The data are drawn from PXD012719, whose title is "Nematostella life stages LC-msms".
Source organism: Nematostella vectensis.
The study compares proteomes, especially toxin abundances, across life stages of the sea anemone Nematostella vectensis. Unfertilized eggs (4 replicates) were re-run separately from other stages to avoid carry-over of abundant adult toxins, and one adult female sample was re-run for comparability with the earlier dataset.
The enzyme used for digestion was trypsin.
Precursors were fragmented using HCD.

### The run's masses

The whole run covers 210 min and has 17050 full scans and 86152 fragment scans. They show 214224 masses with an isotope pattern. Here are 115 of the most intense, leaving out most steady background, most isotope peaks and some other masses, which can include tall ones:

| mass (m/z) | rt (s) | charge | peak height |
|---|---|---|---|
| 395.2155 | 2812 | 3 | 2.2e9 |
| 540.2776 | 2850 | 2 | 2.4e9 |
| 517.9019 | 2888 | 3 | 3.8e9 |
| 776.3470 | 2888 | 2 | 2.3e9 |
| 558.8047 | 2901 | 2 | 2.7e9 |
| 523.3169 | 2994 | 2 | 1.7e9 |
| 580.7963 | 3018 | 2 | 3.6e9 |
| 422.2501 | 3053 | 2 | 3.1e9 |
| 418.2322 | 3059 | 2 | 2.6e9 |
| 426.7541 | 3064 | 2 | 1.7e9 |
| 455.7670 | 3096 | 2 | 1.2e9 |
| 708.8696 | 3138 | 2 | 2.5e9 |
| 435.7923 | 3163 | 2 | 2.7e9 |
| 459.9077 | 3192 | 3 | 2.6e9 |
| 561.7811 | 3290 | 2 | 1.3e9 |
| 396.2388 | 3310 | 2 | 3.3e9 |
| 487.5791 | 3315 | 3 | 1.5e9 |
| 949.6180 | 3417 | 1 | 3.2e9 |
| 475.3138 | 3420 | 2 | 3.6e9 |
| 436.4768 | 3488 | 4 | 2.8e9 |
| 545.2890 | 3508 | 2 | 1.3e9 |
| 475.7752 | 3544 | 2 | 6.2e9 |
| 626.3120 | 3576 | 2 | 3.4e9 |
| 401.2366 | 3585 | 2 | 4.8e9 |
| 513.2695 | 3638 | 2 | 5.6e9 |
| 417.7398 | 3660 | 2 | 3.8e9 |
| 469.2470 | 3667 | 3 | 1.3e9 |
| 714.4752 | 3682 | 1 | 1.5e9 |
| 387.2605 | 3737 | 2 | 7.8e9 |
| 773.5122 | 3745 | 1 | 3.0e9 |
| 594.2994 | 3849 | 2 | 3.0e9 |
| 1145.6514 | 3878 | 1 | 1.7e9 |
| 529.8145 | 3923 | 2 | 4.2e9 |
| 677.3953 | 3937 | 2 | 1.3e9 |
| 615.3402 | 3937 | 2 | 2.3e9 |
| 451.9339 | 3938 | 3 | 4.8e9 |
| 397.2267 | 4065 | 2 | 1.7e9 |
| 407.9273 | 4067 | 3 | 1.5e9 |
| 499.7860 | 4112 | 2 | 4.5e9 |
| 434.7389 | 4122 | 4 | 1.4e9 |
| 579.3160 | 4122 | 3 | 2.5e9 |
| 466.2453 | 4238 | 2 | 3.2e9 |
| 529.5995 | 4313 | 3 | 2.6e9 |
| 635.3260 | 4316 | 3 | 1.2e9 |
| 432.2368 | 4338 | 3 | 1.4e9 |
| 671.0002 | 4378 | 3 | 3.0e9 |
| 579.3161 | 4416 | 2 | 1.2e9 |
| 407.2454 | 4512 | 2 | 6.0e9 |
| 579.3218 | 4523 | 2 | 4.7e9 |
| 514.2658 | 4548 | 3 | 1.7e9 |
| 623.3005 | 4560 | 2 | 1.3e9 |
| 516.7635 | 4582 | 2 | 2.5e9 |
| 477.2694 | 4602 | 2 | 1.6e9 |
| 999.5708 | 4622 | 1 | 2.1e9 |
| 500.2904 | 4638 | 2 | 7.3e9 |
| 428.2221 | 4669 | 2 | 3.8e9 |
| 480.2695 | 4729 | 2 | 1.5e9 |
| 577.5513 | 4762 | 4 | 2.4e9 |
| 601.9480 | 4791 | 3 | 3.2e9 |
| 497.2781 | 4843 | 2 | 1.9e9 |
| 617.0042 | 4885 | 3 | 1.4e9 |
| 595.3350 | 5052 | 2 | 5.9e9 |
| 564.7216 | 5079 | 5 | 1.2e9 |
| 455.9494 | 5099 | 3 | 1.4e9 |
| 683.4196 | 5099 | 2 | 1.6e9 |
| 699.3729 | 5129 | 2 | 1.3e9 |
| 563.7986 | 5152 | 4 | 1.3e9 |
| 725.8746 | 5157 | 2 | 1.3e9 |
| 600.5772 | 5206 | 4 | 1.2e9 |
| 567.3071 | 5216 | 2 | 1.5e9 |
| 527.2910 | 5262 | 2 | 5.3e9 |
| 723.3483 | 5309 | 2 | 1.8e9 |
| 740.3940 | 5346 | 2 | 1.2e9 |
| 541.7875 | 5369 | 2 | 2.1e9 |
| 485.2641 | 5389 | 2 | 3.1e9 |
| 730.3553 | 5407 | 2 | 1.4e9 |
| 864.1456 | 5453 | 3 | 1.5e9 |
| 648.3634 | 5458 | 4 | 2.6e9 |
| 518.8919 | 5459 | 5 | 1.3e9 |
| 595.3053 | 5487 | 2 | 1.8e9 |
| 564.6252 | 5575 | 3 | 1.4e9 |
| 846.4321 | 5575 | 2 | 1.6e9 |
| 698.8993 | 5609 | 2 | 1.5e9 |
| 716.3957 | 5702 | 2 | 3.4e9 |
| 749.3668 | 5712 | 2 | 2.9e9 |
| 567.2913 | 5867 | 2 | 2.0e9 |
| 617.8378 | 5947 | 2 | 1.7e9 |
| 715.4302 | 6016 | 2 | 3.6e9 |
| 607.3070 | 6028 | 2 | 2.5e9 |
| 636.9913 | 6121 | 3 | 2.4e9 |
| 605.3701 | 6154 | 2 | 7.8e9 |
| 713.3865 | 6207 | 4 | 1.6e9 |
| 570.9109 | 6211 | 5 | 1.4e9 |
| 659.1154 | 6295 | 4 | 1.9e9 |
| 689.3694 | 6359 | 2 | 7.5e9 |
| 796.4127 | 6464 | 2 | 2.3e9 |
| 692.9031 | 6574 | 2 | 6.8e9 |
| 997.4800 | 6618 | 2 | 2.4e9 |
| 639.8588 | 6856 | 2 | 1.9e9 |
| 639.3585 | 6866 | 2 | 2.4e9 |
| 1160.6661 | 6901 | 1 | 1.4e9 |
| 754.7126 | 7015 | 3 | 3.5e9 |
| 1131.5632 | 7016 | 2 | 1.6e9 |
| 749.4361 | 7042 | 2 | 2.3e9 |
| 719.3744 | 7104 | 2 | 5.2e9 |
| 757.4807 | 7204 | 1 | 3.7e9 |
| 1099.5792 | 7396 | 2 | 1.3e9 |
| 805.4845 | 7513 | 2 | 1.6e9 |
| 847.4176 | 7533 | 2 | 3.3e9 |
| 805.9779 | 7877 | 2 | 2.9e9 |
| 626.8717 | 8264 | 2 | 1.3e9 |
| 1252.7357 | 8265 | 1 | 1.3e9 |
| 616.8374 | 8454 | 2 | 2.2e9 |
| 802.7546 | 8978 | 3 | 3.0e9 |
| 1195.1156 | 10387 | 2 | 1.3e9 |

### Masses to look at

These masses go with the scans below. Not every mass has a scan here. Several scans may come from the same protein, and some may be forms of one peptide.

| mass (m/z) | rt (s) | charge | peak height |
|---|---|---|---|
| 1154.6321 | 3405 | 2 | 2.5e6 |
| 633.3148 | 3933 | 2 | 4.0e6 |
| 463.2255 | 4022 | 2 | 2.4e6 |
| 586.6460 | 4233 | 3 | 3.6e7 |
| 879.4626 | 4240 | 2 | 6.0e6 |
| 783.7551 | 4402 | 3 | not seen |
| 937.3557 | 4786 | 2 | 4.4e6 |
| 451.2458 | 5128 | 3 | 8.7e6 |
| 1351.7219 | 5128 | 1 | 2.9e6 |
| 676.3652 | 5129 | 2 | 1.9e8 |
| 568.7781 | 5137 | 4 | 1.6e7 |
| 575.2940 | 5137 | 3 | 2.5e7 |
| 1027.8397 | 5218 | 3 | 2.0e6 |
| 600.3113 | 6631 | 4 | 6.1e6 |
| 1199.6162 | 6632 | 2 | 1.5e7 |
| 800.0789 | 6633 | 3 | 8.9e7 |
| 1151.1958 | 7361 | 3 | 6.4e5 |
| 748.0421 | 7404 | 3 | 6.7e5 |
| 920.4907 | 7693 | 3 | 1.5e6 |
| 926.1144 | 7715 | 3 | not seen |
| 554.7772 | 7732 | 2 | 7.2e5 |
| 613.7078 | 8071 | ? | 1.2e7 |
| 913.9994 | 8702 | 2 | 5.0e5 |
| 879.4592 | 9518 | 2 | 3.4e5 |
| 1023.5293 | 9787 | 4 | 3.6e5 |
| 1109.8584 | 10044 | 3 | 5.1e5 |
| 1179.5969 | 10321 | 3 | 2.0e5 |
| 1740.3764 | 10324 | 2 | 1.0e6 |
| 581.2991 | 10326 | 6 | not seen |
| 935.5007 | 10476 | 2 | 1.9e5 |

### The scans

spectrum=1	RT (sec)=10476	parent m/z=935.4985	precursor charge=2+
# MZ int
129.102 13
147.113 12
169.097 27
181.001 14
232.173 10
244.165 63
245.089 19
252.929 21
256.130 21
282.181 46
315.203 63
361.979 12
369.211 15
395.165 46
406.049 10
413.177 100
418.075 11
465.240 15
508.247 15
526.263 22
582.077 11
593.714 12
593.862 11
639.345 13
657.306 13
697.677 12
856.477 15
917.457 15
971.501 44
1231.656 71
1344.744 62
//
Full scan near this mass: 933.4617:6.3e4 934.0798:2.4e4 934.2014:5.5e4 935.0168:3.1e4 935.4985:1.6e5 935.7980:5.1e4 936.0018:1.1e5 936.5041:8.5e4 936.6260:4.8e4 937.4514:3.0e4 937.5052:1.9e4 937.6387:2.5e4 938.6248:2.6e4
Possible identities:
* [Carbamyl]-NSPAIIFIDEIDAIAPK [75%]
* none of these [25%]
Source protein: vesicle-fusing ATPase (NEMVEDRAFT_v1g190325, A7SJ61), if the peptide is right
Fragment annotation: {"b4": 413.177, "y11": 1231.656, "y3": 315.203, "y2": 244.165, "y12": 1344.744, "int(PAI)": 282.181, "b4-H2O": 395.165, "y9": 971.501, "int(PA)": 169.097, "b5": 526.263, "int(SPA)": 256.130, "b2": 245.089, "y8": 856.477, "b5-H2O": 508.247, "int(SPAI)": 369.211, "b6": 639.345, "y1-H2O": 129.102, "y1": 147.113}

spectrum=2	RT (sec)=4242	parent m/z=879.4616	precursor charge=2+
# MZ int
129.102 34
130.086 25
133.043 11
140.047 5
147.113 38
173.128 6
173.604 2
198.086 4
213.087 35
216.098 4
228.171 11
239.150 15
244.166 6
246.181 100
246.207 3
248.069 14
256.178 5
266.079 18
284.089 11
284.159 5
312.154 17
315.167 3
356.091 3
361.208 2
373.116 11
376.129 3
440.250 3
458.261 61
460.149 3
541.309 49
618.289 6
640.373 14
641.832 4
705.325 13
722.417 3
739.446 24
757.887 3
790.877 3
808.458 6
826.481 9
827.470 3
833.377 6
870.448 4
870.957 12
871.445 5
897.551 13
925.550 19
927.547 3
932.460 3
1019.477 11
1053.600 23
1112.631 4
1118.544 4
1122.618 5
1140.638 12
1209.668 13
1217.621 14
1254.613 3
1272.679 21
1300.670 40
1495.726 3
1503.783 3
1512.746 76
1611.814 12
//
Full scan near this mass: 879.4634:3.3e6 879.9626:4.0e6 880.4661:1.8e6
Possible identities:
* VRLGDVVSVQSC[Carbamidomethyl]PDVK [99%]
Source protein: vesicle-fusing ATPase (NEMVEDRAFT_v1g190325, A7SJ61)
Fragment annotation: {"y2": 246.181, "b14": 1512.746, "y4": 458.261, "b5": 541.309, "b12": 1300.670, "y1": 147.113, "int(PD)": 213.087, "y1-H2O": 129.102, "y1-NH3": 130.086, "b7": 739.446, "b10": 1053.600, "a12": 1272.679, "b9": 925.550, "int(PDV)": 312.154, "b2-NH3": 239.150, "int(SC[Carbamidomethyl])": 248.069, "b6": 640.373, "y11": 1217.621, "a9": 897.551, "y6": 705.325, "prec-NH3++": 870.957, "b11": 1140.638, "b15": 1611.814, "int(C[Carbamidomethyl]PD)": 373.116, "immonium C(cam)": 133.043, "y2-H2O": 228.171, "y9": 1019.477, "b8": 826.481, "y5": 618.289, "y7": 833.377, "b8-H2O": 808.458, "b11-H2O": 1122.618, "b2": 256.178, "int(QS-H2O)": 198.086, "b12-H2O++": 641.832, "prec-H2O++": 870.448, "y10": 1118.544, "int(QS)": 216.098, "b14-NH3": 1495.726, "y8": 932.460, "int(QSC[Carbamidomethyl])": 376.129, "int(SVQ)": 315.167, "y4-H2O": 440.250, "b7-NH3": 722.417, "int(SC[Carbamidomethyl]PD)": 460.149, "y3": 361.208}

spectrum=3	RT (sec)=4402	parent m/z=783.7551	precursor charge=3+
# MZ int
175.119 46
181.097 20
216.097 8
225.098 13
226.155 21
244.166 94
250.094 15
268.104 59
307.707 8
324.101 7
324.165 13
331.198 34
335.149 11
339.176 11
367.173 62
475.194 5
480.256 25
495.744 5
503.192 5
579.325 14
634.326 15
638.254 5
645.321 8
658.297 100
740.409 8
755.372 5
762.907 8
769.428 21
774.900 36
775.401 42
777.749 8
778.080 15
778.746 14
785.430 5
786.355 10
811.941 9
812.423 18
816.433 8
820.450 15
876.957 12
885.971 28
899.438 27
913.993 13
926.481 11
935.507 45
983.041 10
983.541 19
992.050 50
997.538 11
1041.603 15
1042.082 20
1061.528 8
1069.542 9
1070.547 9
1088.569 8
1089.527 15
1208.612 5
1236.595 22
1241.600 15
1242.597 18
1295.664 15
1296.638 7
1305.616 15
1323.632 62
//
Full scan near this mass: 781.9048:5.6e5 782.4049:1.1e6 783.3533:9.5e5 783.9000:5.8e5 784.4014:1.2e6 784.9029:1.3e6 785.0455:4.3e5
Possible identities:
* [Carbamyl]-SHVIVMAATNRPNSVDVALRR [40%]
* none of these [60%]
Source protein: vesicle-fusing ATPase (NEMVEDRAFT_v1g190325, A7SJ61), if the peptide is right
Fragment annotation: {"b3": 367.173, "b2": 268.104, "y18++": 992.050, "y1": 175.119, "y17++": 935.507, "y16++": 885.971, "b4": 480.256, "y18-NH3++": 983.541, "y15++": 820.450, "prec-NH3+++": 778.080, "b2-H2O": 250.094, "b5": 579.325, "a3": 339.176, "y18-H2O++": 983.041, "y15-NH3++": 811.941, "y13-H2O++": 740.409, "prec-H2O+++": 777.749, "y5++": 307.707}

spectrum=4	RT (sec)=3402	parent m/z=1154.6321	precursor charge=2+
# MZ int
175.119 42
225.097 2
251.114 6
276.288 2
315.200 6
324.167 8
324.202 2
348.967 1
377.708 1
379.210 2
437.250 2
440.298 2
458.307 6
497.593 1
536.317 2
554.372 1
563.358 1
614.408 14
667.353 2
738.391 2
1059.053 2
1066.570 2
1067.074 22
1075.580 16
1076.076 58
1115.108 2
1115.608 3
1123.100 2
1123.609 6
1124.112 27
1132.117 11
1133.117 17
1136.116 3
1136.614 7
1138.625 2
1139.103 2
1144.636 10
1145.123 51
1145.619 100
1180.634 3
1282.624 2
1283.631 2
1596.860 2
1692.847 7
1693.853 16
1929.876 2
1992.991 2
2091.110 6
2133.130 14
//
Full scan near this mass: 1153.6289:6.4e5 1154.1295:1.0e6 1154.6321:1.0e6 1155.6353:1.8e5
Possible identities:
* SHVIVMAATNRPNSVDVALRR selected as M+2 [90%]
Source protein: vesicle-fusing ATPase (NEMVEDRAFT_v1g190325, A7SJ61)
Fragment annotation: {"prec-NH3++ isotope": 1145.619, "prec-NH3++": 1145.123, "y1": 175.119, "b20++ isotope": 1067.074, "b16 isotope": 1693.853, "y5": 614.408, "prec-H2O++": 1144.636, "b3": 324.167, "b16": 1692.847, "b11": 1180.634, "b2": 225.097, "b6": 667.353, "b20++": 1066.570, "int(VALR)": 440.298, "b5": 536.317, "b7": 738.391, "b4": 437.250}

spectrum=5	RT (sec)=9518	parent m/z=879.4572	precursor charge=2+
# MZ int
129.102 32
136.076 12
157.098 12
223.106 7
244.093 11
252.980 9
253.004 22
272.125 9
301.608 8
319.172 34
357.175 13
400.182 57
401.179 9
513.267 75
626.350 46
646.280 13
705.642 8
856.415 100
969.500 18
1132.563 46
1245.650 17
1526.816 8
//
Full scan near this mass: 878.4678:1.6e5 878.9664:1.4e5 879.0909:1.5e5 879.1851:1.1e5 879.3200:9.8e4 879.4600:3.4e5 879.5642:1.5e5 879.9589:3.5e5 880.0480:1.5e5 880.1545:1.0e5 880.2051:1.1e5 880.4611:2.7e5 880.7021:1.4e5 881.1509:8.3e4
Possible identities:
* [Carbamyl]-LDQLIYIPLPDDGSR [90%]
Source protein: vesicle-fusing ATPase (NEMVEDRAFT_v1g190325, A7SJ61)
Fragment annotation: {"y8": 856.415, "b4": 513.267, "b3": 400.182, "b5": 626.350, "y10": 1132.563, "y3": 319.172, "a1": 129.102, "y9": 969.500, "y11": 1245.650, "int(DQL)": 357.175, "y6": 646.280, "b1": 157.098, "immonium Y": 136.076, "int(DQ)": 244.093, "b2": 272.125}

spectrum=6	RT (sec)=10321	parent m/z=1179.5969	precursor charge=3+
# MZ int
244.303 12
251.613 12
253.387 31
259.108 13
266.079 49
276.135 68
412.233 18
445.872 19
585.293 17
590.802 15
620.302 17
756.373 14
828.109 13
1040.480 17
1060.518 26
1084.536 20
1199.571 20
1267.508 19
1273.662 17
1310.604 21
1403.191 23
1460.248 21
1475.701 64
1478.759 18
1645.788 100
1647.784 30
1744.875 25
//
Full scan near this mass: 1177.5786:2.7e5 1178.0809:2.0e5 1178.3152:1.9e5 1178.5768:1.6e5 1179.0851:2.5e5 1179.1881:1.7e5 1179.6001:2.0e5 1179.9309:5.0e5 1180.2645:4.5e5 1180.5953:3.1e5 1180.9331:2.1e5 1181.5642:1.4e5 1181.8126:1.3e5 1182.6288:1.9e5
Possible identities:
* FQSSAVLALQEAAEAYLVGLFEDTNLC[Carbamidomethyl]AIH[Carbamidomethyl]AK [35%]
* none of these [65%]
Source protein: Core Histone H2A/H2B/H3 domain-containing protein (NEMVEDRAFT_v1g159483, A7RJG4), if the peptide is right
Fragment annotation: {"y14": 1645.788, "b2": 276.135, "y12": 1475.701, "y15": 1744.875, "y11-H2O": 1310.604, "y9": 1084.536, "y10": 1199.571, "y3": 412.233, "b6": 620.302, "y6": 756.373, "b2-NH3": 259.108}

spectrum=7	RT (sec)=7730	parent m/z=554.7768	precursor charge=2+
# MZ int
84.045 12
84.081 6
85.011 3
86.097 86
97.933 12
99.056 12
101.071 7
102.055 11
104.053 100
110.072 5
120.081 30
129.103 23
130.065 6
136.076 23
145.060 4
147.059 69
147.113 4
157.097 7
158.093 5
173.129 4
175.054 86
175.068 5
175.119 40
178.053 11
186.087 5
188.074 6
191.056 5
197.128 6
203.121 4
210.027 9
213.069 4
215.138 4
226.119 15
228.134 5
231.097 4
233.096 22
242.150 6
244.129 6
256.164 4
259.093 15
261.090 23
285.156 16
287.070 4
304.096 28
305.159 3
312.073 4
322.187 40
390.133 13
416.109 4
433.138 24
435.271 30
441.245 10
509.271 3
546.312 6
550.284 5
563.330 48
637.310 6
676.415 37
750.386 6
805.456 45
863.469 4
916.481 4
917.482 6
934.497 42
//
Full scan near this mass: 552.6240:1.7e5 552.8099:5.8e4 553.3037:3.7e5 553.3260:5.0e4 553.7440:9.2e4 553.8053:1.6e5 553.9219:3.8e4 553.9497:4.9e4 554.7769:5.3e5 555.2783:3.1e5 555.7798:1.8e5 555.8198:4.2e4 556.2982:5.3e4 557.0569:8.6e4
Possible identities:
* [Carbamyl]-MEELQLFR [90%]
Source protein: vesicle-fusing ATPase (NEMVEDRAFT_v1g190325, A7SJ61)
Fragment annotation: {"immonium M": 104.053, "b1": 175.054, "immonium L/I": 86.097, "a1": 147.059, "y4": 563.330, "y6": 805.456, "y7": 934.497, "y2": 322.187, "y1": 175.119, "y5": 676.415, "immonium F": 120.081, "y3": 435.271, "b2": 304.096, "b3": 433.138, "int(EE)": 259.093, "immonium E-H2O": 84.045, "immonium E": 102.055, "immonium Q": 101.071, "int(LQ)": 242.150, "y1-NH3": 158.093, "int(EE-CO)": 231.097, "y7-H2O": 916.481, "y2-NH3": 305.159}

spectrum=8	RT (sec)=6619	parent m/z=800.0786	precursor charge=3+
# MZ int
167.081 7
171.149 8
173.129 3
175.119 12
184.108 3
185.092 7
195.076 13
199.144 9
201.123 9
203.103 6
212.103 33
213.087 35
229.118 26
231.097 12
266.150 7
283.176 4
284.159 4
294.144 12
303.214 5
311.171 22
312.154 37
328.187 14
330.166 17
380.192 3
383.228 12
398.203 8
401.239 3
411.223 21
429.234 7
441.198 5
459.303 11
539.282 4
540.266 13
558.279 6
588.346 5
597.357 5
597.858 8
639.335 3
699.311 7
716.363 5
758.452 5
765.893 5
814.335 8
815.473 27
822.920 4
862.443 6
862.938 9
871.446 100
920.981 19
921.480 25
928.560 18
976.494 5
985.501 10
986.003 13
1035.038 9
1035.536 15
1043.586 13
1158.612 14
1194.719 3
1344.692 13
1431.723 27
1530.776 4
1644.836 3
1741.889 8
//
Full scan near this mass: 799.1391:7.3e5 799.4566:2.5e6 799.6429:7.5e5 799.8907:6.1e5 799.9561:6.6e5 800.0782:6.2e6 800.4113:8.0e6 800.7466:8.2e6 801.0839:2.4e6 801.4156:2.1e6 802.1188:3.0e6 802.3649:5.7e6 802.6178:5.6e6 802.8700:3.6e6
Possible identities:
* ETVVEVPNVSWDDIGGLEGVKR [99%]
Source protein: vesicle-fusing ATPase (NEMVEDRAFT_v1g190325, A7SJ61)
Fragment annotation: {"y16++": 871.446, "b3-H2O": 312.154, "b2-H2O": 213.087, "int(PN)": 212.103, "y13": 1431.723, "y8": 815.473, "int(VE)": 229.118, "y17++ isotope": 921.480, "int(VPN)": 311.171, "b4-H2O": 411.223, "y17++": 920.981, "y9": 928.560, "b3": 330.166, "y19++ isotope": 1035.536, "y11": 1158.612, "int(VVE)": 328.187, "b5-H2O": 540.266, "y12": 1344.692, "y10": 1043.586, "y18++ isotope": 986.003, "y1": 175.119, "b2": 231.097, "y4": 459.303, "y18++": 985.501, "int(TV)": 201.123, "y16-NH3++": 862.938, "y19++": 1035.038, "int(VV)": 199.144, "y16": 1741.889, "int(VV-CO)": 171.149, "int(PNVS)": 398.203, "b4": 429.234, "int(PNVSWD)": 699.311, "a2": 203.103, "b5": 558.279, "y16-H2O++": 862.443, "y13++": 716.363, "y5": 588.346, "y18-H2O++": 976.494, "y7": 758.452, "y14++": 765.893, "y2": 303.214, "y15++": 822.920, "y15": 1644.836, "int(TV-CO)": 173.129, "a4": 401.239, "int(PN-CO)": 184.108, "b6-H2O": 639.335}

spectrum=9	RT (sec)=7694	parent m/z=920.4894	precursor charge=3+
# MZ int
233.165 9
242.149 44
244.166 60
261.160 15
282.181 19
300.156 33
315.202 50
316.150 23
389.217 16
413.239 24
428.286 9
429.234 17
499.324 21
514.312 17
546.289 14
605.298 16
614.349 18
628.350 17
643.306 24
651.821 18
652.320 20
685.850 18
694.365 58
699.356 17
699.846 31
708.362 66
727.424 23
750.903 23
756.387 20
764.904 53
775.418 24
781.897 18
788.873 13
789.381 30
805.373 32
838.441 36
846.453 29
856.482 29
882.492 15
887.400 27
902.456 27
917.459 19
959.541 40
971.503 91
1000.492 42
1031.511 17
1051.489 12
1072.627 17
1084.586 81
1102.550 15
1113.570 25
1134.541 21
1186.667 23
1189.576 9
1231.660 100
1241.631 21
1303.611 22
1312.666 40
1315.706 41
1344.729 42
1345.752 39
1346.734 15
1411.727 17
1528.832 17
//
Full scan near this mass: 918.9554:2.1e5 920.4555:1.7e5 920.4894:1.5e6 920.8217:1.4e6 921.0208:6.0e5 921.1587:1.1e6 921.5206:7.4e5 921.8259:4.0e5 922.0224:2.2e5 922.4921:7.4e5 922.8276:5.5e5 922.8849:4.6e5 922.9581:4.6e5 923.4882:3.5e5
Possible identities:
* KAFEEAEKNSPAIIFIDEIDAIAPK [99%]
Source protein: vesicle-fusing ATPase (NEMVEDRAFT_v1g190325, A7SJ61)
Fragment annotation: {"y11": 1231.660, "y9": 971.503, "y10": 1084.586, "b13++": 708.362, "y2": 244.166, "b14++": 764.904, "y3": 315.202, "y12": 1344.729, "b15++": 838.441, "int(IDA)": 300.156, "b7": 805.373, "b13-NH3++": 699.846, "y8": 856.482, "b12-NH3++": 643.306, "int(IDAI)": 413.239, "y5": 499.324, "b10": 1134.541, "b14-NH3++": 756.387, "b12++ isotope": 652.320, "int(PAI)": 282.181, "y6": 614.349, "b12++": 651.821, "b13-H2O++": 699.356, "b5": 605.298, "int(IF)": 261.160, "y4": 428.286, "int(IF-CO)": 233.165}

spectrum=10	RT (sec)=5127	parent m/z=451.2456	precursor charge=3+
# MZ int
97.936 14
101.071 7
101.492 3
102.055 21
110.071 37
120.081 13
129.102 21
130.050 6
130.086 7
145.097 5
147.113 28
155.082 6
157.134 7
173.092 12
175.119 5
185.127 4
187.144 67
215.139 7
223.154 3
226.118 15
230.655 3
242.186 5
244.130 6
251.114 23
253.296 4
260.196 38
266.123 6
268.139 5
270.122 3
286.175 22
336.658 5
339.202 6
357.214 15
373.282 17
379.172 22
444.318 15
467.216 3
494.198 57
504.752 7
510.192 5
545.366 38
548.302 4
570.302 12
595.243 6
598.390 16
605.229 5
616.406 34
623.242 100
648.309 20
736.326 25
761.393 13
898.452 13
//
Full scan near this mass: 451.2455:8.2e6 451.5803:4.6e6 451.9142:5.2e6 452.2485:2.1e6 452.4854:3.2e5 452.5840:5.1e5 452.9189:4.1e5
Possible identities:
* [Acetyl]-AHQDELATAILK [99%]
Source protein: vesicle-fusing ATPase (NEMVEDRAFT_v1g190325, A7SJ61)
Fragment annotation: {"b5": 623.242, "y3++": 187.144, "b4": 494.198, "y2": 260.196, "y5": 545.366, "immonium H": 110.071, "y6": 616.406, "y1": 147.113, "b6": 736.326, "b2": 251.114, "b3": 379.172, "int(LAT)": 286.175, "immonium E": 102.055, "y1-H2O": 129.102, "y3": 373.282, "y6-H2O": 598.390, "int(LATA)": 357.214, "int(ATA-H2O)": 226.118, "y4": 444.318, "int(AT)": 173.092, "immonium Q": 101.071, "y1-NH3": 130.086, "int(LA-CO)": 157.134, "int(AT-H2O)": 155.082, "a5": 595.243, "int(ATA)": 244.130, "int(HQ)": 266.123, "b5-H2O": 605.229, "y2-H2O": 242.186, "int(HQDE)": 510.192, "int(AT-CO)": 145.097, "int(LA)": 185.127}

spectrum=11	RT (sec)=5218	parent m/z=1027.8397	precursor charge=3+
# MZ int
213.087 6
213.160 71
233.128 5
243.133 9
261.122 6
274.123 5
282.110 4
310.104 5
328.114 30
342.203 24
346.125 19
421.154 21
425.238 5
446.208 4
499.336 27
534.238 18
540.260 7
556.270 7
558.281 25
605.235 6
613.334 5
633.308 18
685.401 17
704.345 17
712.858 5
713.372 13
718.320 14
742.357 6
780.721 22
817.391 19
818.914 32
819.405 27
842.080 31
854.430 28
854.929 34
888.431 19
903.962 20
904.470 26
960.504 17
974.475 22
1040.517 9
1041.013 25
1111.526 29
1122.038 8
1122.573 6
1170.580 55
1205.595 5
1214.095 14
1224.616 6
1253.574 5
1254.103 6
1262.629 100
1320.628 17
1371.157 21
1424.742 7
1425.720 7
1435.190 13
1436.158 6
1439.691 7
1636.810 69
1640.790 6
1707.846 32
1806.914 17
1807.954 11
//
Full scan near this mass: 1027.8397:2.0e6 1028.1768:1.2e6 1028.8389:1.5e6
Possible identities:
* VIETDPSPYC[Carbamidomethyl]IVAPDTVIHC[Carbamidomethyl]EGEPVKR [99%]
Source protein: vesicle-fusing ATPase (NEMVEDRAFT_v1g190325, A7SJ61)
Fragment annotation: {"y22++": 1262.629, "b2": 213.160, "y14": 1636.810, "y20++": 1170.580, "y15++ isotope": 854.929, "y15": 1707.846, "y14++": 818.914, "int(ETD-H2O)": 328.114, "y9": 1111.526, "y15++": 854.430, "y4": 499.336, "y16++ isotope": 904.470, "b5": 558.281, "b3": 342.203, "y8": 974.475, "int(PYC[Carbamidomethyl])": 421.154, "y16++": 903.962, "int(ETD)": 346.125, "int(PYC[Carbamidomethyl]I)": 534.238, "int(PYC[Carbamidomethyl]IV)": 633.308, "int(PYC[Carbamidomethyl]IVA)": 704.345, "y17++": 960.504, "y6": 685.401, "y16": 1806.914, "int(PSPYC[Carbamidomethyl]I)": 718.320, "y21++": 1214.095, "y25++": 1435.190, "y18++": 1040.517, "int(IE)": 243.133, "y19++": 1122.038, "b5-H2O": 540.260, "y9++": 556.270, "y12": 1424.742, "int(DP)": 213.087, "y22-NH3++": 1254.103, "b7": 742.357, "int(PSPYC[Carbamidomethyl])": 605.235, "y10": 1224.616, "int(PY)": 261.122, "int(PY-CO)": 233.128, "b4-H2O": 425.238, "y21-NH3++": 1205.595, "int(C[Carbamidomethyl]I)": 274.123}

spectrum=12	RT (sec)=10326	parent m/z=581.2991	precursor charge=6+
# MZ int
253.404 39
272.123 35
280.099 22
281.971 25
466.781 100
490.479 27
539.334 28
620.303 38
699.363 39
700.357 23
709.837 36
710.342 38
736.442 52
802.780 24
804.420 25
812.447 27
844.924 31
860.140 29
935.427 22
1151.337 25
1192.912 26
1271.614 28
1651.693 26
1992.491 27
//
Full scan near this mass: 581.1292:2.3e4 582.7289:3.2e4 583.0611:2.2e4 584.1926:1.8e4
Possible identities:
* FQSSAVLALQEAAEAYLVGLFEDTNLC[Carbamidomethyl]AIHAK selected as M+3 [55%]
* none of these [45%]
Source protein: Core Histone H2A/H2B/H3 domain-containing protein (NEMVEDRAFT_v1g159483, A7RJG4), if the peptide is right
Fragment annotation: {"y6": 699.363, "b6": 620.303, "y12++ isotope": 710.342, "y12++": 709.837, "int(EAA)": 272.123, "y11": 1271.614, "y5": 539.334, "y7": 812.447, "b8": 804.420}

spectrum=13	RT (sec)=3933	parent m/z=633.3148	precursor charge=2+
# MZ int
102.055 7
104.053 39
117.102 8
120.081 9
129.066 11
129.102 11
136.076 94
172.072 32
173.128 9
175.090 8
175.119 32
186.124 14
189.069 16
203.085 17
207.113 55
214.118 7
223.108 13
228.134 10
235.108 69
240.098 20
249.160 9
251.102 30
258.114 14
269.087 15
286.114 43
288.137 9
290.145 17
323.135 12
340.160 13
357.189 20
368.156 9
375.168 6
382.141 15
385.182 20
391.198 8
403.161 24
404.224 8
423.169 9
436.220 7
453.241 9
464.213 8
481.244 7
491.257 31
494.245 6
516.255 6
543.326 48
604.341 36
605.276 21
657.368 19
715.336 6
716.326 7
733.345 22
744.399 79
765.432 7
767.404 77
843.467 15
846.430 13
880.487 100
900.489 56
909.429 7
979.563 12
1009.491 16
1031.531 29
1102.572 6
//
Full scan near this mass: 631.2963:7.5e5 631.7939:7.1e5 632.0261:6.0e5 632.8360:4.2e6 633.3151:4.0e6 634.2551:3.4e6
Possible identities:
* YAMGVSNPSALR [90%]
Source protein: vesicle-fusing ATPase (NEMVEDRAFT_v1g190325, A7SJ61)
Fragment annotation: {"immonium Y": 136.076, "y7": 744.399, "b2": 235.108, "y9": 900.489, "a2": 207.113, "y5": 543.326, "immonium M": 104.053, "y1": 175.119, "y10": 1031.531, "y6": 657.368, "y8": 843.467, "int(MGV)": 288.137, "b4": 423.169, "y11": 1102.572, "int(MGVS)": 375.168}

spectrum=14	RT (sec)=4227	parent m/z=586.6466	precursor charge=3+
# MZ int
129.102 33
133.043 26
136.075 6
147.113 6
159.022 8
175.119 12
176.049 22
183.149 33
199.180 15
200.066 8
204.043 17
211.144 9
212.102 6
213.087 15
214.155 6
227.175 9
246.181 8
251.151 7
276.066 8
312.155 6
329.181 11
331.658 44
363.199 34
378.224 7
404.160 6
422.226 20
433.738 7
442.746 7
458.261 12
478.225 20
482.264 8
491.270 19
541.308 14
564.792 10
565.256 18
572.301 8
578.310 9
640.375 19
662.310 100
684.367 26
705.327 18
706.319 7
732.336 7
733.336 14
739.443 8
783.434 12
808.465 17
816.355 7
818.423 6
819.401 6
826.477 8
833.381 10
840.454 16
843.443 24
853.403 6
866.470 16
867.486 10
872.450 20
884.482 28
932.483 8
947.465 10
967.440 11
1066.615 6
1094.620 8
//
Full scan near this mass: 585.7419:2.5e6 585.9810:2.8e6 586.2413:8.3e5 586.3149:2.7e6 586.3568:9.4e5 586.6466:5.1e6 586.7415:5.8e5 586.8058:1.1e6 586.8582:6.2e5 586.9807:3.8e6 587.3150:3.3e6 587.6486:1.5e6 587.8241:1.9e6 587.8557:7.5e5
The same neutral mass as scan 2, at another charge and at about the same time. The peaks in common include that scan's b6, b7, b8, y1, y2, y4, y6 and y7.
Possible identities:
* VRLGDVVSVQSC[Carbamidomethyl]PDVK [90%]
Source protein: vesicle-fusing ATPase (NEMVEDRAFT_v1g190325, A7SJ61)
Fragment annotation: {"y1-H2O": 129.102, "immonium C(cam)": 133.043, "b6": 640.375, "y6": 705.327, "b8-H2O": 808.465, "b5": 541.308, "y4": 458.261, "y7": 833.381, "b7": 739.443, "y2": 246.181, "b8": 826.477, "y7-NH3": 816.355, "y1": 147.113}

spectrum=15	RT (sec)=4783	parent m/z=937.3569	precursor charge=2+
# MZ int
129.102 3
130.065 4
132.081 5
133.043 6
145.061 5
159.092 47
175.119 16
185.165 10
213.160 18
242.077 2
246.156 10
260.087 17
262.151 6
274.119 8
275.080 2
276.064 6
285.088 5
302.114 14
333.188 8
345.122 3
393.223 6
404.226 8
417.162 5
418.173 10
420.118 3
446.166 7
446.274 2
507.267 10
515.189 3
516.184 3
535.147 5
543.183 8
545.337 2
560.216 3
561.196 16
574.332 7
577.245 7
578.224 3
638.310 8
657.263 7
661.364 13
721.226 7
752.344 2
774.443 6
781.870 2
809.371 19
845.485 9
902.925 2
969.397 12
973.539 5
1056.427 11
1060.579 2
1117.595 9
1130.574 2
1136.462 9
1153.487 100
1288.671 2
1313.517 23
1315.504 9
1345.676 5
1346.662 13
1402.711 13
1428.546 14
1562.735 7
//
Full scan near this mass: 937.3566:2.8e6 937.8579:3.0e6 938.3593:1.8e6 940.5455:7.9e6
Possible identities:
* SGDWDC[Carbamidomethyl]PSC[Carbamidomethyl]GNMNFAR [99%]
Source protein: Uncharacterized protein (NEMVEDRAFT_v1g237806, A7RF99)
Fragment annotation: {"y10": 1153.487, "immonium W": 159.092, "y11": 1313.517, "y7": 809.371, "b3": 260.087, "b5": 561.196, "y1": 175.119, "int(DW)": 302.114, "y12": 1428.546, "y8": 969.397, "y9": 1056.427, "y2": 246.156, "a4": 418.173, "y4": 507.267, "y10-NH3": 1136.462, "b5-H2O": 543.183, "y5": 638.310, "int(DW-CO)": 274.119, "y11++": 657.263, "b4": 446.166, "y10++": 577.245, "b6": 721.226, "y3": 393.223, "immonium C(cam)": 133.043, "int(DC[Carbamidomethyl])": 276.064, "b2": 145.061, "int(PSC[Carbamidomethyl]GN)": 516.184, "int(C[Carbamidomethyl]PS)": 345.122, "b3-H2O": 242.077, "y6": 752.344}

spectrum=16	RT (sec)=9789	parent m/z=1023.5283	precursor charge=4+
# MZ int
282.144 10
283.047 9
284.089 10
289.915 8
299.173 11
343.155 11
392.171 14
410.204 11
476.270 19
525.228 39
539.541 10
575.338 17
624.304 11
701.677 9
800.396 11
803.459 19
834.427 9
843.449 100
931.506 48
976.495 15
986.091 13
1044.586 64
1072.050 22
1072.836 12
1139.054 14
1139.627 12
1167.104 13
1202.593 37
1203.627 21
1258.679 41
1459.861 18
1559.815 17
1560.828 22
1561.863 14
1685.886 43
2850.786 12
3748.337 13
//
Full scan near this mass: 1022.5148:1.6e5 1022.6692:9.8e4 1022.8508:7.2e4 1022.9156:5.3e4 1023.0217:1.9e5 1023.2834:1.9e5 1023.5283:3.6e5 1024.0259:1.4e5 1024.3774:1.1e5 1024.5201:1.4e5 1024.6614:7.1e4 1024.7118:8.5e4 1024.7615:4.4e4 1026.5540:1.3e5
Possible identities: no reliable match

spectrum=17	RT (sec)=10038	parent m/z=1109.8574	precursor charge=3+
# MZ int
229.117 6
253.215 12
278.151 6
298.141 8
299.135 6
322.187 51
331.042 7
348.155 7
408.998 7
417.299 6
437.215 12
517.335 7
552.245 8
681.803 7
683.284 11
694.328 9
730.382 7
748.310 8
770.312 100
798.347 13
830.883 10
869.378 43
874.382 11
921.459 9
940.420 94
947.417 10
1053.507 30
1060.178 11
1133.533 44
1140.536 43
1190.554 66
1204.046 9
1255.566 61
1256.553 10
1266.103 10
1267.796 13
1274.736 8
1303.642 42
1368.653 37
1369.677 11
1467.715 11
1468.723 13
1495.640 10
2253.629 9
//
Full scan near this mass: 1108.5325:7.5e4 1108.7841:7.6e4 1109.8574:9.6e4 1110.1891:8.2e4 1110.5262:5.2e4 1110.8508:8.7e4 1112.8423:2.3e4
Possible identities:
* EKMDLIDLEDETIDAEVLDSLAVSMDDFR [99%]
Source protein: vesicle-fusing ATPase (NEMVEDRAFT_v1g190325, A7SJ61)
Fragment annotation: {"y6": 770.312, "y8": 940.420, "y11": 1255.566, "y2": 322.187, "y7": 869.378, "y10": 1140.536, "y12": 1368.653, "y9": 1053.507, "y13 isotope": 1468.723, "y3": 437.215, "y5": 683.284, "y13": 1467.715, "b14++": 830.883, "y4": 552.245, "b6": 730.382, "int(DL)": 229.117}

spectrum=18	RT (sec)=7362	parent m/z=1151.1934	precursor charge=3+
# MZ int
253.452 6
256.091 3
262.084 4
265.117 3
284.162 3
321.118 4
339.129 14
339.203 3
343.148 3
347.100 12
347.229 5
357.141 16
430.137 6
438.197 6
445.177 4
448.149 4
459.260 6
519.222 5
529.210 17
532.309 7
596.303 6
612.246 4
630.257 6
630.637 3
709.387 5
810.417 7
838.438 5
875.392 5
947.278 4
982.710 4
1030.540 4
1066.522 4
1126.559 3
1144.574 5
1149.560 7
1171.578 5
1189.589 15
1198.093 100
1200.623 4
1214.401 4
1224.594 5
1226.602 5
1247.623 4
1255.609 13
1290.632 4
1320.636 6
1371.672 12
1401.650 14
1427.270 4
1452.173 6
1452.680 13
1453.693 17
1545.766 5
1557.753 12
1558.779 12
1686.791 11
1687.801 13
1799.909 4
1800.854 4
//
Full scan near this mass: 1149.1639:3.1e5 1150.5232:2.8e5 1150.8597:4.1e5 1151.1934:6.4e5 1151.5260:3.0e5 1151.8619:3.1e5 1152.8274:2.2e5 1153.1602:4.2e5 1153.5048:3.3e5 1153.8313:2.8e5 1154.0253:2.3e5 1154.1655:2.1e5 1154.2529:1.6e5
Possible identities:
* GEC[Carbamidomethyl]TVTYEDPPTASAAIEWFNGKDFMGQSIK selected as M+2 [99%]
Source protein: Uncharacterized protein (NEMVEDRAFT_v1g237806, A7RF99)
Fragment annotation: {"y22++": 1198.093, "b5-H2O": 529.210, "y22-NH3++": 1189.589, "y25++": 1401.650, "y26++ isotope": 1452.680, "y14 isotope": 1687.801, "y23++": 1255.609, "y13": 1557.753, "b3": 347.100, "y12": 1371.672, "y14": 1686.791, "y5": 532.309, "y7": 810.417, "y21++": 1149.560, "b6-H2O": 630.257, "y26++": 1452.173, "b4-H2O": 430.137, "y11": 1224.594, "y3": 347.229, "int(C[Carbamidomethyl]T)": 262.084, "b4": 448.149, "int(TY)": 265.117}

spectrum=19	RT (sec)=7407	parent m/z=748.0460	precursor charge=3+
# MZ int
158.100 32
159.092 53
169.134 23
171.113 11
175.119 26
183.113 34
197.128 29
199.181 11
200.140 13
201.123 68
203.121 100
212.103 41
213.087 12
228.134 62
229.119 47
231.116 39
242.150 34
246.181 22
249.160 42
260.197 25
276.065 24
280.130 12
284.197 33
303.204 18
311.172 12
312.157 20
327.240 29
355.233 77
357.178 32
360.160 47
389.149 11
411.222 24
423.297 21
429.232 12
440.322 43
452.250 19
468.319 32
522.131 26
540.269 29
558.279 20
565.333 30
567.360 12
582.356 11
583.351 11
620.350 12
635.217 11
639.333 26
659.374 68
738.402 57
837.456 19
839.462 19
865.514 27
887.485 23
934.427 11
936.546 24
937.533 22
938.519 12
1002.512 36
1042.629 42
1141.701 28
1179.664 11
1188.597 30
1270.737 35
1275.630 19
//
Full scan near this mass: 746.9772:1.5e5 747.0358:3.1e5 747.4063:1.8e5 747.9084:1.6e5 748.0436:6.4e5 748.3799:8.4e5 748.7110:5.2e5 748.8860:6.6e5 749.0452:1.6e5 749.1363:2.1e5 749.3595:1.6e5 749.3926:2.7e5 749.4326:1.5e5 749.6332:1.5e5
Against scan 8, the neutral mass is about 156.10 Da lighter. Shared peaks include that scan's b4 and b5. Shifted by that mass: scan 8's y4 to 303.204 (y3 here), y8 to 659.374 (y7 here), y10 to 887.485 (y9 here), y11 to 1002.512 (y10 here), y12 to 1188.597 (y11 here).
Possible identities:
* ETVVEVPNVSWDDIGGLEGVK [90%]
Source protein: vesicle-fusing ATPase (NEMVEDRAFT_v1g190325, A7SJ61)
Fragment annotation: {"y7": 659.374, "int(IGG)": 228.134, "immonium W": 159.092, "y10": 1002.512, "int(GGLE)": 357.178, "y11": 1188.597, "b5-H2O": 540.269, "b6-H2O": 639.333, "b4-H2O": 411.222, "y9": 887.485, "y2": 246.181, "b3-H2O": 312.157, "b5": 558.279, "y12": 1275.630, "y3": 303.204, "b2-H2O": 213.087, "int(VPN)": 311.172, "b4": 429.232, "int(SWD)": 389.149}

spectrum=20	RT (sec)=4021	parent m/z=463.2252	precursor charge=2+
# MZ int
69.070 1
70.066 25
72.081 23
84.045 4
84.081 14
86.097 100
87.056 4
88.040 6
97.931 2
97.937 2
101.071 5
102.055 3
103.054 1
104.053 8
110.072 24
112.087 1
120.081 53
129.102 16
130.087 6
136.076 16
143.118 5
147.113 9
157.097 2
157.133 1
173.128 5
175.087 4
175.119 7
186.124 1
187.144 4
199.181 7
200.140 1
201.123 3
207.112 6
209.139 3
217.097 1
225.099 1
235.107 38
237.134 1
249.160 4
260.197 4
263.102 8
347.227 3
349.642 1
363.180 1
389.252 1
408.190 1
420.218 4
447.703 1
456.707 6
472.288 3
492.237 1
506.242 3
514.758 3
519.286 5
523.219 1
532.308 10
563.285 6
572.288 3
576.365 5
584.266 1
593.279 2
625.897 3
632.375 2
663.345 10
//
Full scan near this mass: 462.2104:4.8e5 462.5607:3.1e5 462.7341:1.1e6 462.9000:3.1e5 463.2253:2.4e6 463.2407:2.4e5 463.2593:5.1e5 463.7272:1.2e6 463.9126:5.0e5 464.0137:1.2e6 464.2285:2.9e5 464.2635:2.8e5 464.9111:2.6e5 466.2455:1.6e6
Possible identities:
* DFMGQSIK [95%]
Source protein: Uncharacterized protein (NEMVEDRAFT_v1g237806, A7RF99)
Fragment annotation: {"immonium L/I": 86.097, "immonium F": 120.081, "a2": 235.107, "y1-H2O": 129.102, "immonium K-NH3": 84.081, "y5": 532.308, "y6": 663.345, "y1": 147.113, "immonium M": 104.053, "b2": 263.102, "y1-NH3": 130.087, "a1": 88.040, "immonium Q": 101.071, "int(SI-CO)": 173.128, "y2": 260.197, "immonium Q-NH3": 84.045, "y3": 347.227, "int(SI)": 201.123}

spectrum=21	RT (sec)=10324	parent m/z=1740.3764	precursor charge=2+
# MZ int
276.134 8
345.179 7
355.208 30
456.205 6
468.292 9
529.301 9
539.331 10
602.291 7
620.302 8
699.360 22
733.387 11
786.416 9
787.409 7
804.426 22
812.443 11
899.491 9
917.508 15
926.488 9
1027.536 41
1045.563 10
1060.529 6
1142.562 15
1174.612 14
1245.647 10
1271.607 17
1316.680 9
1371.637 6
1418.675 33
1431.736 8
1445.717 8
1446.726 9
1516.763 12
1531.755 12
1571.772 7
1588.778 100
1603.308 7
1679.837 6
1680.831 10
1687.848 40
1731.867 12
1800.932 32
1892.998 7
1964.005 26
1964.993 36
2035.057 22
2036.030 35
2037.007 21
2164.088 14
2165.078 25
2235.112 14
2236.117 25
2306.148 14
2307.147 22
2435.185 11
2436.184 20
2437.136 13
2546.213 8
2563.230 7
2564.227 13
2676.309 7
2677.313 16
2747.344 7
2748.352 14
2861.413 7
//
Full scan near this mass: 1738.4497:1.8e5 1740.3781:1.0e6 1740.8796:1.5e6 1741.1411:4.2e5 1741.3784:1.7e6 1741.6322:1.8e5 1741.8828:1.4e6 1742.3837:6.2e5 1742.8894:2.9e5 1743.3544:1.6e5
Possible identities:
* FQSSAVLALQEAAEAYLVGLFEDTNLC[Carbamidomethyl]AIHAK [99%]
Source protein: Core Histone H2A/H2B/H3 domain-containing protein (NEMVEDRAFT_v1g159483, A7RJG4)
Fragment annotation: {"y14": 1588.778, "y9": 1027.536, "y15": 1687.848, "y17 isotope": 1964.993, "y12": 1418.675, "y16": 1800.932, "y3": 355.208, "y17": 1964.005, "y19 isotope": 2165.078, "y20 isotope": 2236.117, "y6": 699.360, "y21 isotope": 2307.147, "b8": 804.426, "b23-NH3": 2436.184, "y11": 1271.607, "y24 isotope": 2677.313, "b9": 917.508, "y10": 1142.562, "y20": 2235.112, "b11": 1174.612, "y21": 2306.148, "y19": 2164.088, "y25 isotope": 2748.352, "y23 isotope": 2564.227, "b15": 1516.763, "prec-NH3++": 1731.867, "y13": 1531.755, "y7": 812.443, "b7": 733.387, "y22": 2435.185, "y5": 539.331, "b10": 1045.563, "b12": 1245.647, "b16 isotope": 1680.831, "y4": 468.292, "b14 isotope": 1446.726, "y8": 926.488, "b9-H2O": 899.491, "b13": 1316.680, "b8-H2O": 786.416, "b6": 620.302, "b2": 276.134, "b14": 1445.717, "y23-NH3": 2546.213, "b6-H2O": 602.291, "int(SSAV)": 345.179, "y23": 2563.230, "y24": 2676.309, "y25": 2747.344, "b16": 1679.837}

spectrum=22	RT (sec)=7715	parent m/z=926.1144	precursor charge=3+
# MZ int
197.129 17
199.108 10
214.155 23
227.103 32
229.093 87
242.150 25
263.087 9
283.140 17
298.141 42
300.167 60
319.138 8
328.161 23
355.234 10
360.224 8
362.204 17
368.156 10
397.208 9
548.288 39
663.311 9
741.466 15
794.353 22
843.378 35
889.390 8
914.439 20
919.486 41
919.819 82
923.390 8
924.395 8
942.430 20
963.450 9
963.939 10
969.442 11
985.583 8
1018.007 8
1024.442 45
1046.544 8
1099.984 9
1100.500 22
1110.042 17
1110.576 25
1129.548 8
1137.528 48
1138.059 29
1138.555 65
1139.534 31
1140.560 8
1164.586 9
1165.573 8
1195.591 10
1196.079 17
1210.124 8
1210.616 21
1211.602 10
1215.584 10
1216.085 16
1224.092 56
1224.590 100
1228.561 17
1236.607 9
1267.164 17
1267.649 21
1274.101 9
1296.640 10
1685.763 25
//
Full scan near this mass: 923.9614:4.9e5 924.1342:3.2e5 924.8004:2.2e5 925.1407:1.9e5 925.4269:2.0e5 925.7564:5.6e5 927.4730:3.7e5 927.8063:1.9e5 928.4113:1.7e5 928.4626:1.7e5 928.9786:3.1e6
Possible identities:
* GGNVGDGGGAADRVIN[Deamidated]QVLTEMDGMNVK selected as M+1 [55%]
* GGNVGDGGGAADRVINQVLTEMDGMNVK selected as M+2 [20%]
* GGNVGDGGGAADRVINQ[Deamidated]VLTEMDGMNVK selected as M+1 [10%]
Source protein: vesicle-fusing ATPase (NEMVEDRAFT_v1g190325, A7SJ61)
Fragment annotation (first sequence): {"y24++": 1224.590, "b3": 229.093, "y22++": 1138.555, "a4": 300.167, "y10": 1137.528, "y9": 1024.442, "y5": 548.288, "b4": 328.161, "y7": 794.353, "y23++": 1196.079, "y21++": 1110.042, "y24-NH3++": 1216.085, "b5-NH3": 368.156, "b15": 1296.640, "y24-H2O++": 1215.584, "y6": 663.311, "y11": 1236.607, "y25++": 1274.101, "y8 isotope": 924.395, "y22-H2O++": 1129.548, "y8": 923.390, "y3": 360.224}

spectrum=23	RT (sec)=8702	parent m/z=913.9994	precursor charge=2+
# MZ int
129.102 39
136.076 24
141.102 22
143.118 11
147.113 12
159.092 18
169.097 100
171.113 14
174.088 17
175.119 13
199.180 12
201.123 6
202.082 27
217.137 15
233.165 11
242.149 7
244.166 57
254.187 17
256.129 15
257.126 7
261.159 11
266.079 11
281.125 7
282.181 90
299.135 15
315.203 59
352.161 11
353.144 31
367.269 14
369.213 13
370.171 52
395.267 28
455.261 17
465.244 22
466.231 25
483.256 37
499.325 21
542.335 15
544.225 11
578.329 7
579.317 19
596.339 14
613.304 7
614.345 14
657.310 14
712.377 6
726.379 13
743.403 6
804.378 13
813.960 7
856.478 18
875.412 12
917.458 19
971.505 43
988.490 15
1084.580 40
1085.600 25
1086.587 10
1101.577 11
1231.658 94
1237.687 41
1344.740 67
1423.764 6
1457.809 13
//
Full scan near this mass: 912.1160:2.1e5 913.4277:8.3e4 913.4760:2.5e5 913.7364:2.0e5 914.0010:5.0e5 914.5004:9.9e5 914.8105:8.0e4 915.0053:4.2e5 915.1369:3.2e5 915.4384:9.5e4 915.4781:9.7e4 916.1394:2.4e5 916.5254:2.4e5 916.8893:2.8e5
Relative to scan 9, this peptide measures about 932.46 Da lighter. Recurring here: that scan's y2, y3, y5, y6, y10, y11 and y12. Moved by the same mass: that scan's b10 to 202.082 (b2 here).
Possible identities:
* NSPAIIFIDEIDAIAPK [99%]
Source protein: vesicle-fusing ATPase (NEMVEDRAFT_v1g190325, A7SJ61)
Fragment annotation: {"int(PA)": 169.097, "y11": 1231.658, "int(PAI)": 282.181, "y12": 1344.740, "y3": 315.203, "y2": 244.166, "b4": 370.171, "b9": 971.505, "y10": 1084.580, "y1-H2O": 129.102, "b5": 483.256, "b4-NH3": 353.144, "int(PAII)": 395.267, "b2": 202.082, "b5-NH3": 466.231, "b5-H2O": 465.244, "int(PA-CO)": 141.102, "y5": 499.325, "b6-NH3": 579.317, "b8": 856.478, "a5": 455.261, "a2": 174.088, "int(SPA)": 256.129, "int(PAIIF)": 542.335, "b3": 299.135, "b6": 596.339, "y6": 614.345, "b7-NH3": 726.379, "y13": 1457.809, "int(SPAI)": 369.213, "y1": 147.113, "b4-H2O": 352.161, "int(IF)": 261.159, "int(IF-CO)": 233.165, "b6-H2O": 578.329, "b3-H2O": 281.125, "b7": 743.403}

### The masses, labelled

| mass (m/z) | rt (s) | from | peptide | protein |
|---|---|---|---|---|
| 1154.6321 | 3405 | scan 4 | SHVIVMAATNRPNSVDVALRR selected as M+2 | vesicle-fusing ATPase (A7SJ61) |
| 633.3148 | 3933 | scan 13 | YAMGVSNPSALR | vesicle-fusing ATPase (A7SJ61) |
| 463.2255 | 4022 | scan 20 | DFMGQSIK | Uncharacterized protein (A7RF99) |
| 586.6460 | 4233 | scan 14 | VRLGDVVSVQSC[Carbamidomethyl]PDVK | vesicle-fusing ATPase (A7SJ61) |
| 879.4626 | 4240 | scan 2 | VRLGDVVSVQSC[Carbamidomethyl]PDVK | vesicle-fusing ATPase (A7SJ61) |
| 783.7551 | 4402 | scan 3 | [Carbamyl]-SHVIVMAATNRPNSVDVALRR (only a guess) | vesicle-fusing ATPase (A7SJ61), if the peptide is right |
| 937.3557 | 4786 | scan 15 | SGDWDC[Carbamidomethyl]PSC[Carbamidomethyl]GNMNFAR | Uncharacterized protein (A7RF99) |
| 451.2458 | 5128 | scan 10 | [Acetyl]-AHQDELATAILK | vesicle-fusing ATPase (A7SJ61) |
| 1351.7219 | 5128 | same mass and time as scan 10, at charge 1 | [Acetyl]-AHQDELATAILK | vesicle-fusing ATPase (A7SJ61) |
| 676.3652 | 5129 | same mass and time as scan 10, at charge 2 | [Acetyl]-AHQDELATAILK | vesicle-fusing ATPase (A7SJ61) |
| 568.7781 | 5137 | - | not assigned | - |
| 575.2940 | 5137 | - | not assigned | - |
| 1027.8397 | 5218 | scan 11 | VIETDPSPYC[Carbamidomethyl]IVAPDTVIHC[Carbamidomethyl]EGEPVKR | vesicle-fusing ATPase (A7SJ61) |
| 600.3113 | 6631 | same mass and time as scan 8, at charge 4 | ETVVEVPNVSWDDIGGLEGVKR | vesicle-fusing ATPase (A7SJ61) |
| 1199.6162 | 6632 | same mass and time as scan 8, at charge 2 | ETVVEVPNVSWDDIGGLEGVKR | vesicle-fusing ATPase (A7SJ61) |
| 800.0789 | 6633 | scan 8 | ETVVEVPNVSWDDIGGLEGVKR | vesicle-fusing ATPase (A7SJ61) |
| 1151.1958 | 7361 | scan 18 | GEC[Carbamidomethyl]TVTYEDPPTASAAIEWFNGKDFMGQSIK selected as M+2 | Uncharacterized protein (A7RF99) |
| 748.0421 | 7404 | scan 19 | ETVVEVPNVSWDDIGGLEGVK | vesicle-fusing ATPase (A7SJ61) |
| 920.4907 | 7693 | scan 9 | KAFEEAEKNSPAIIFIDEIDAIAPK | vesicle-fusing ATPase (A7SJ61) |
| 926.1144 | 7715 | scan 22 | GGNVGDGGGAADRVIN[Deamidated]QVLTEMDGMNVK selected as M+1 (uncertain) | vesicle-fusing ATPase (A7SJ61) |
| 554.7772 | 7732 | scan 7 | [Carbamyl]-MEELQLFR | vesicle-fusing ATPase (A7SJ61) |
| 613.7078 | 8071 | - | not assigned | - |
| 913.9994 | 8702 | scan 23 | NSPAIIFIDEIDAIAPK | vesicle-fusing ATPase (A7SJ61) |
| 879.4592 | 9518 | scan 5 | [Carbamyl]-LDQLIYIPLPDDGSR | vesicle-fusing ATPase (A7SJ61) |
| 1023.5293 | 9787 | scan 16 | not assigned | - |
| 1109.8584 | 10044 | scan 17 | EKMDLIDLEDETIDAEVLDSLAVSMDDFR | vesicle-fusing ATPase (A7SJ61) |
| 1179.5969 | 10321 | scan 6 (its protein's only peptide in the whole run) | FQSSAVLALQEAAEAYLVGLFEDTNLC[Carbamidomethyl]AIH[Carbamidomethyl]AK (only a guess) | Core Histone H2A/H2B/H3 domain-containing protein (A7RJG4), if the peptide is right (rests on one peptide) |
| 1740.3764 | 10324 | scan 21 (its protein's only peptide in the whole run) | FQSSAVLALQEAAEAYLVGLFEDTNLC[Carbamidomethyl]AIHAK | Core Histone H2A/H2B/H3 domain-containing protein (A7RJG4) (rests on one peptide) |
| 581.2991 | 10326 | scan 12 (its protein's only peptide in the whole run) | FQSSAVLALQEAAEAYLVGLFEDTNLC[Carbamidomethyl]AIHAK selected as M+3 (uncertain) | Core Histone H2A/H2B/H3 domain-containing protein (A7RJG4), if the peptide is right (rests on one peptide) |
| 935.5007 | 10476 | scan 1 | [Carbamyl]-NSPAIIFIDEIDAIAPK (uncertain) | vesicle-fusing ATPase (A7SJ61), if the peptide is right |

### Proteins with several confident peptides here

- Scans 2, 4, 5, 7, 8, 9, 10, 11, 13, 14, 17, 19, 22 and 23: 13 peptides of vesicle-fusing ATPase (NEMVEDRAFT_v1g190325, A7SJ61). These scans cover residues 2-13, 41-48, 89-104, 160-186, 283-307, 334-354, 420-482, 582-609 and 634-648 of its 807 residues. Scans 1 and 3 may belong here too.
- Scans 15, 18 and 20: 3 peptides of Uncharacterized protein (NEMVEDRAFT_v1g237806, A7RF99). These scans cover residues 269-299 and 353-368 of its 441 residues.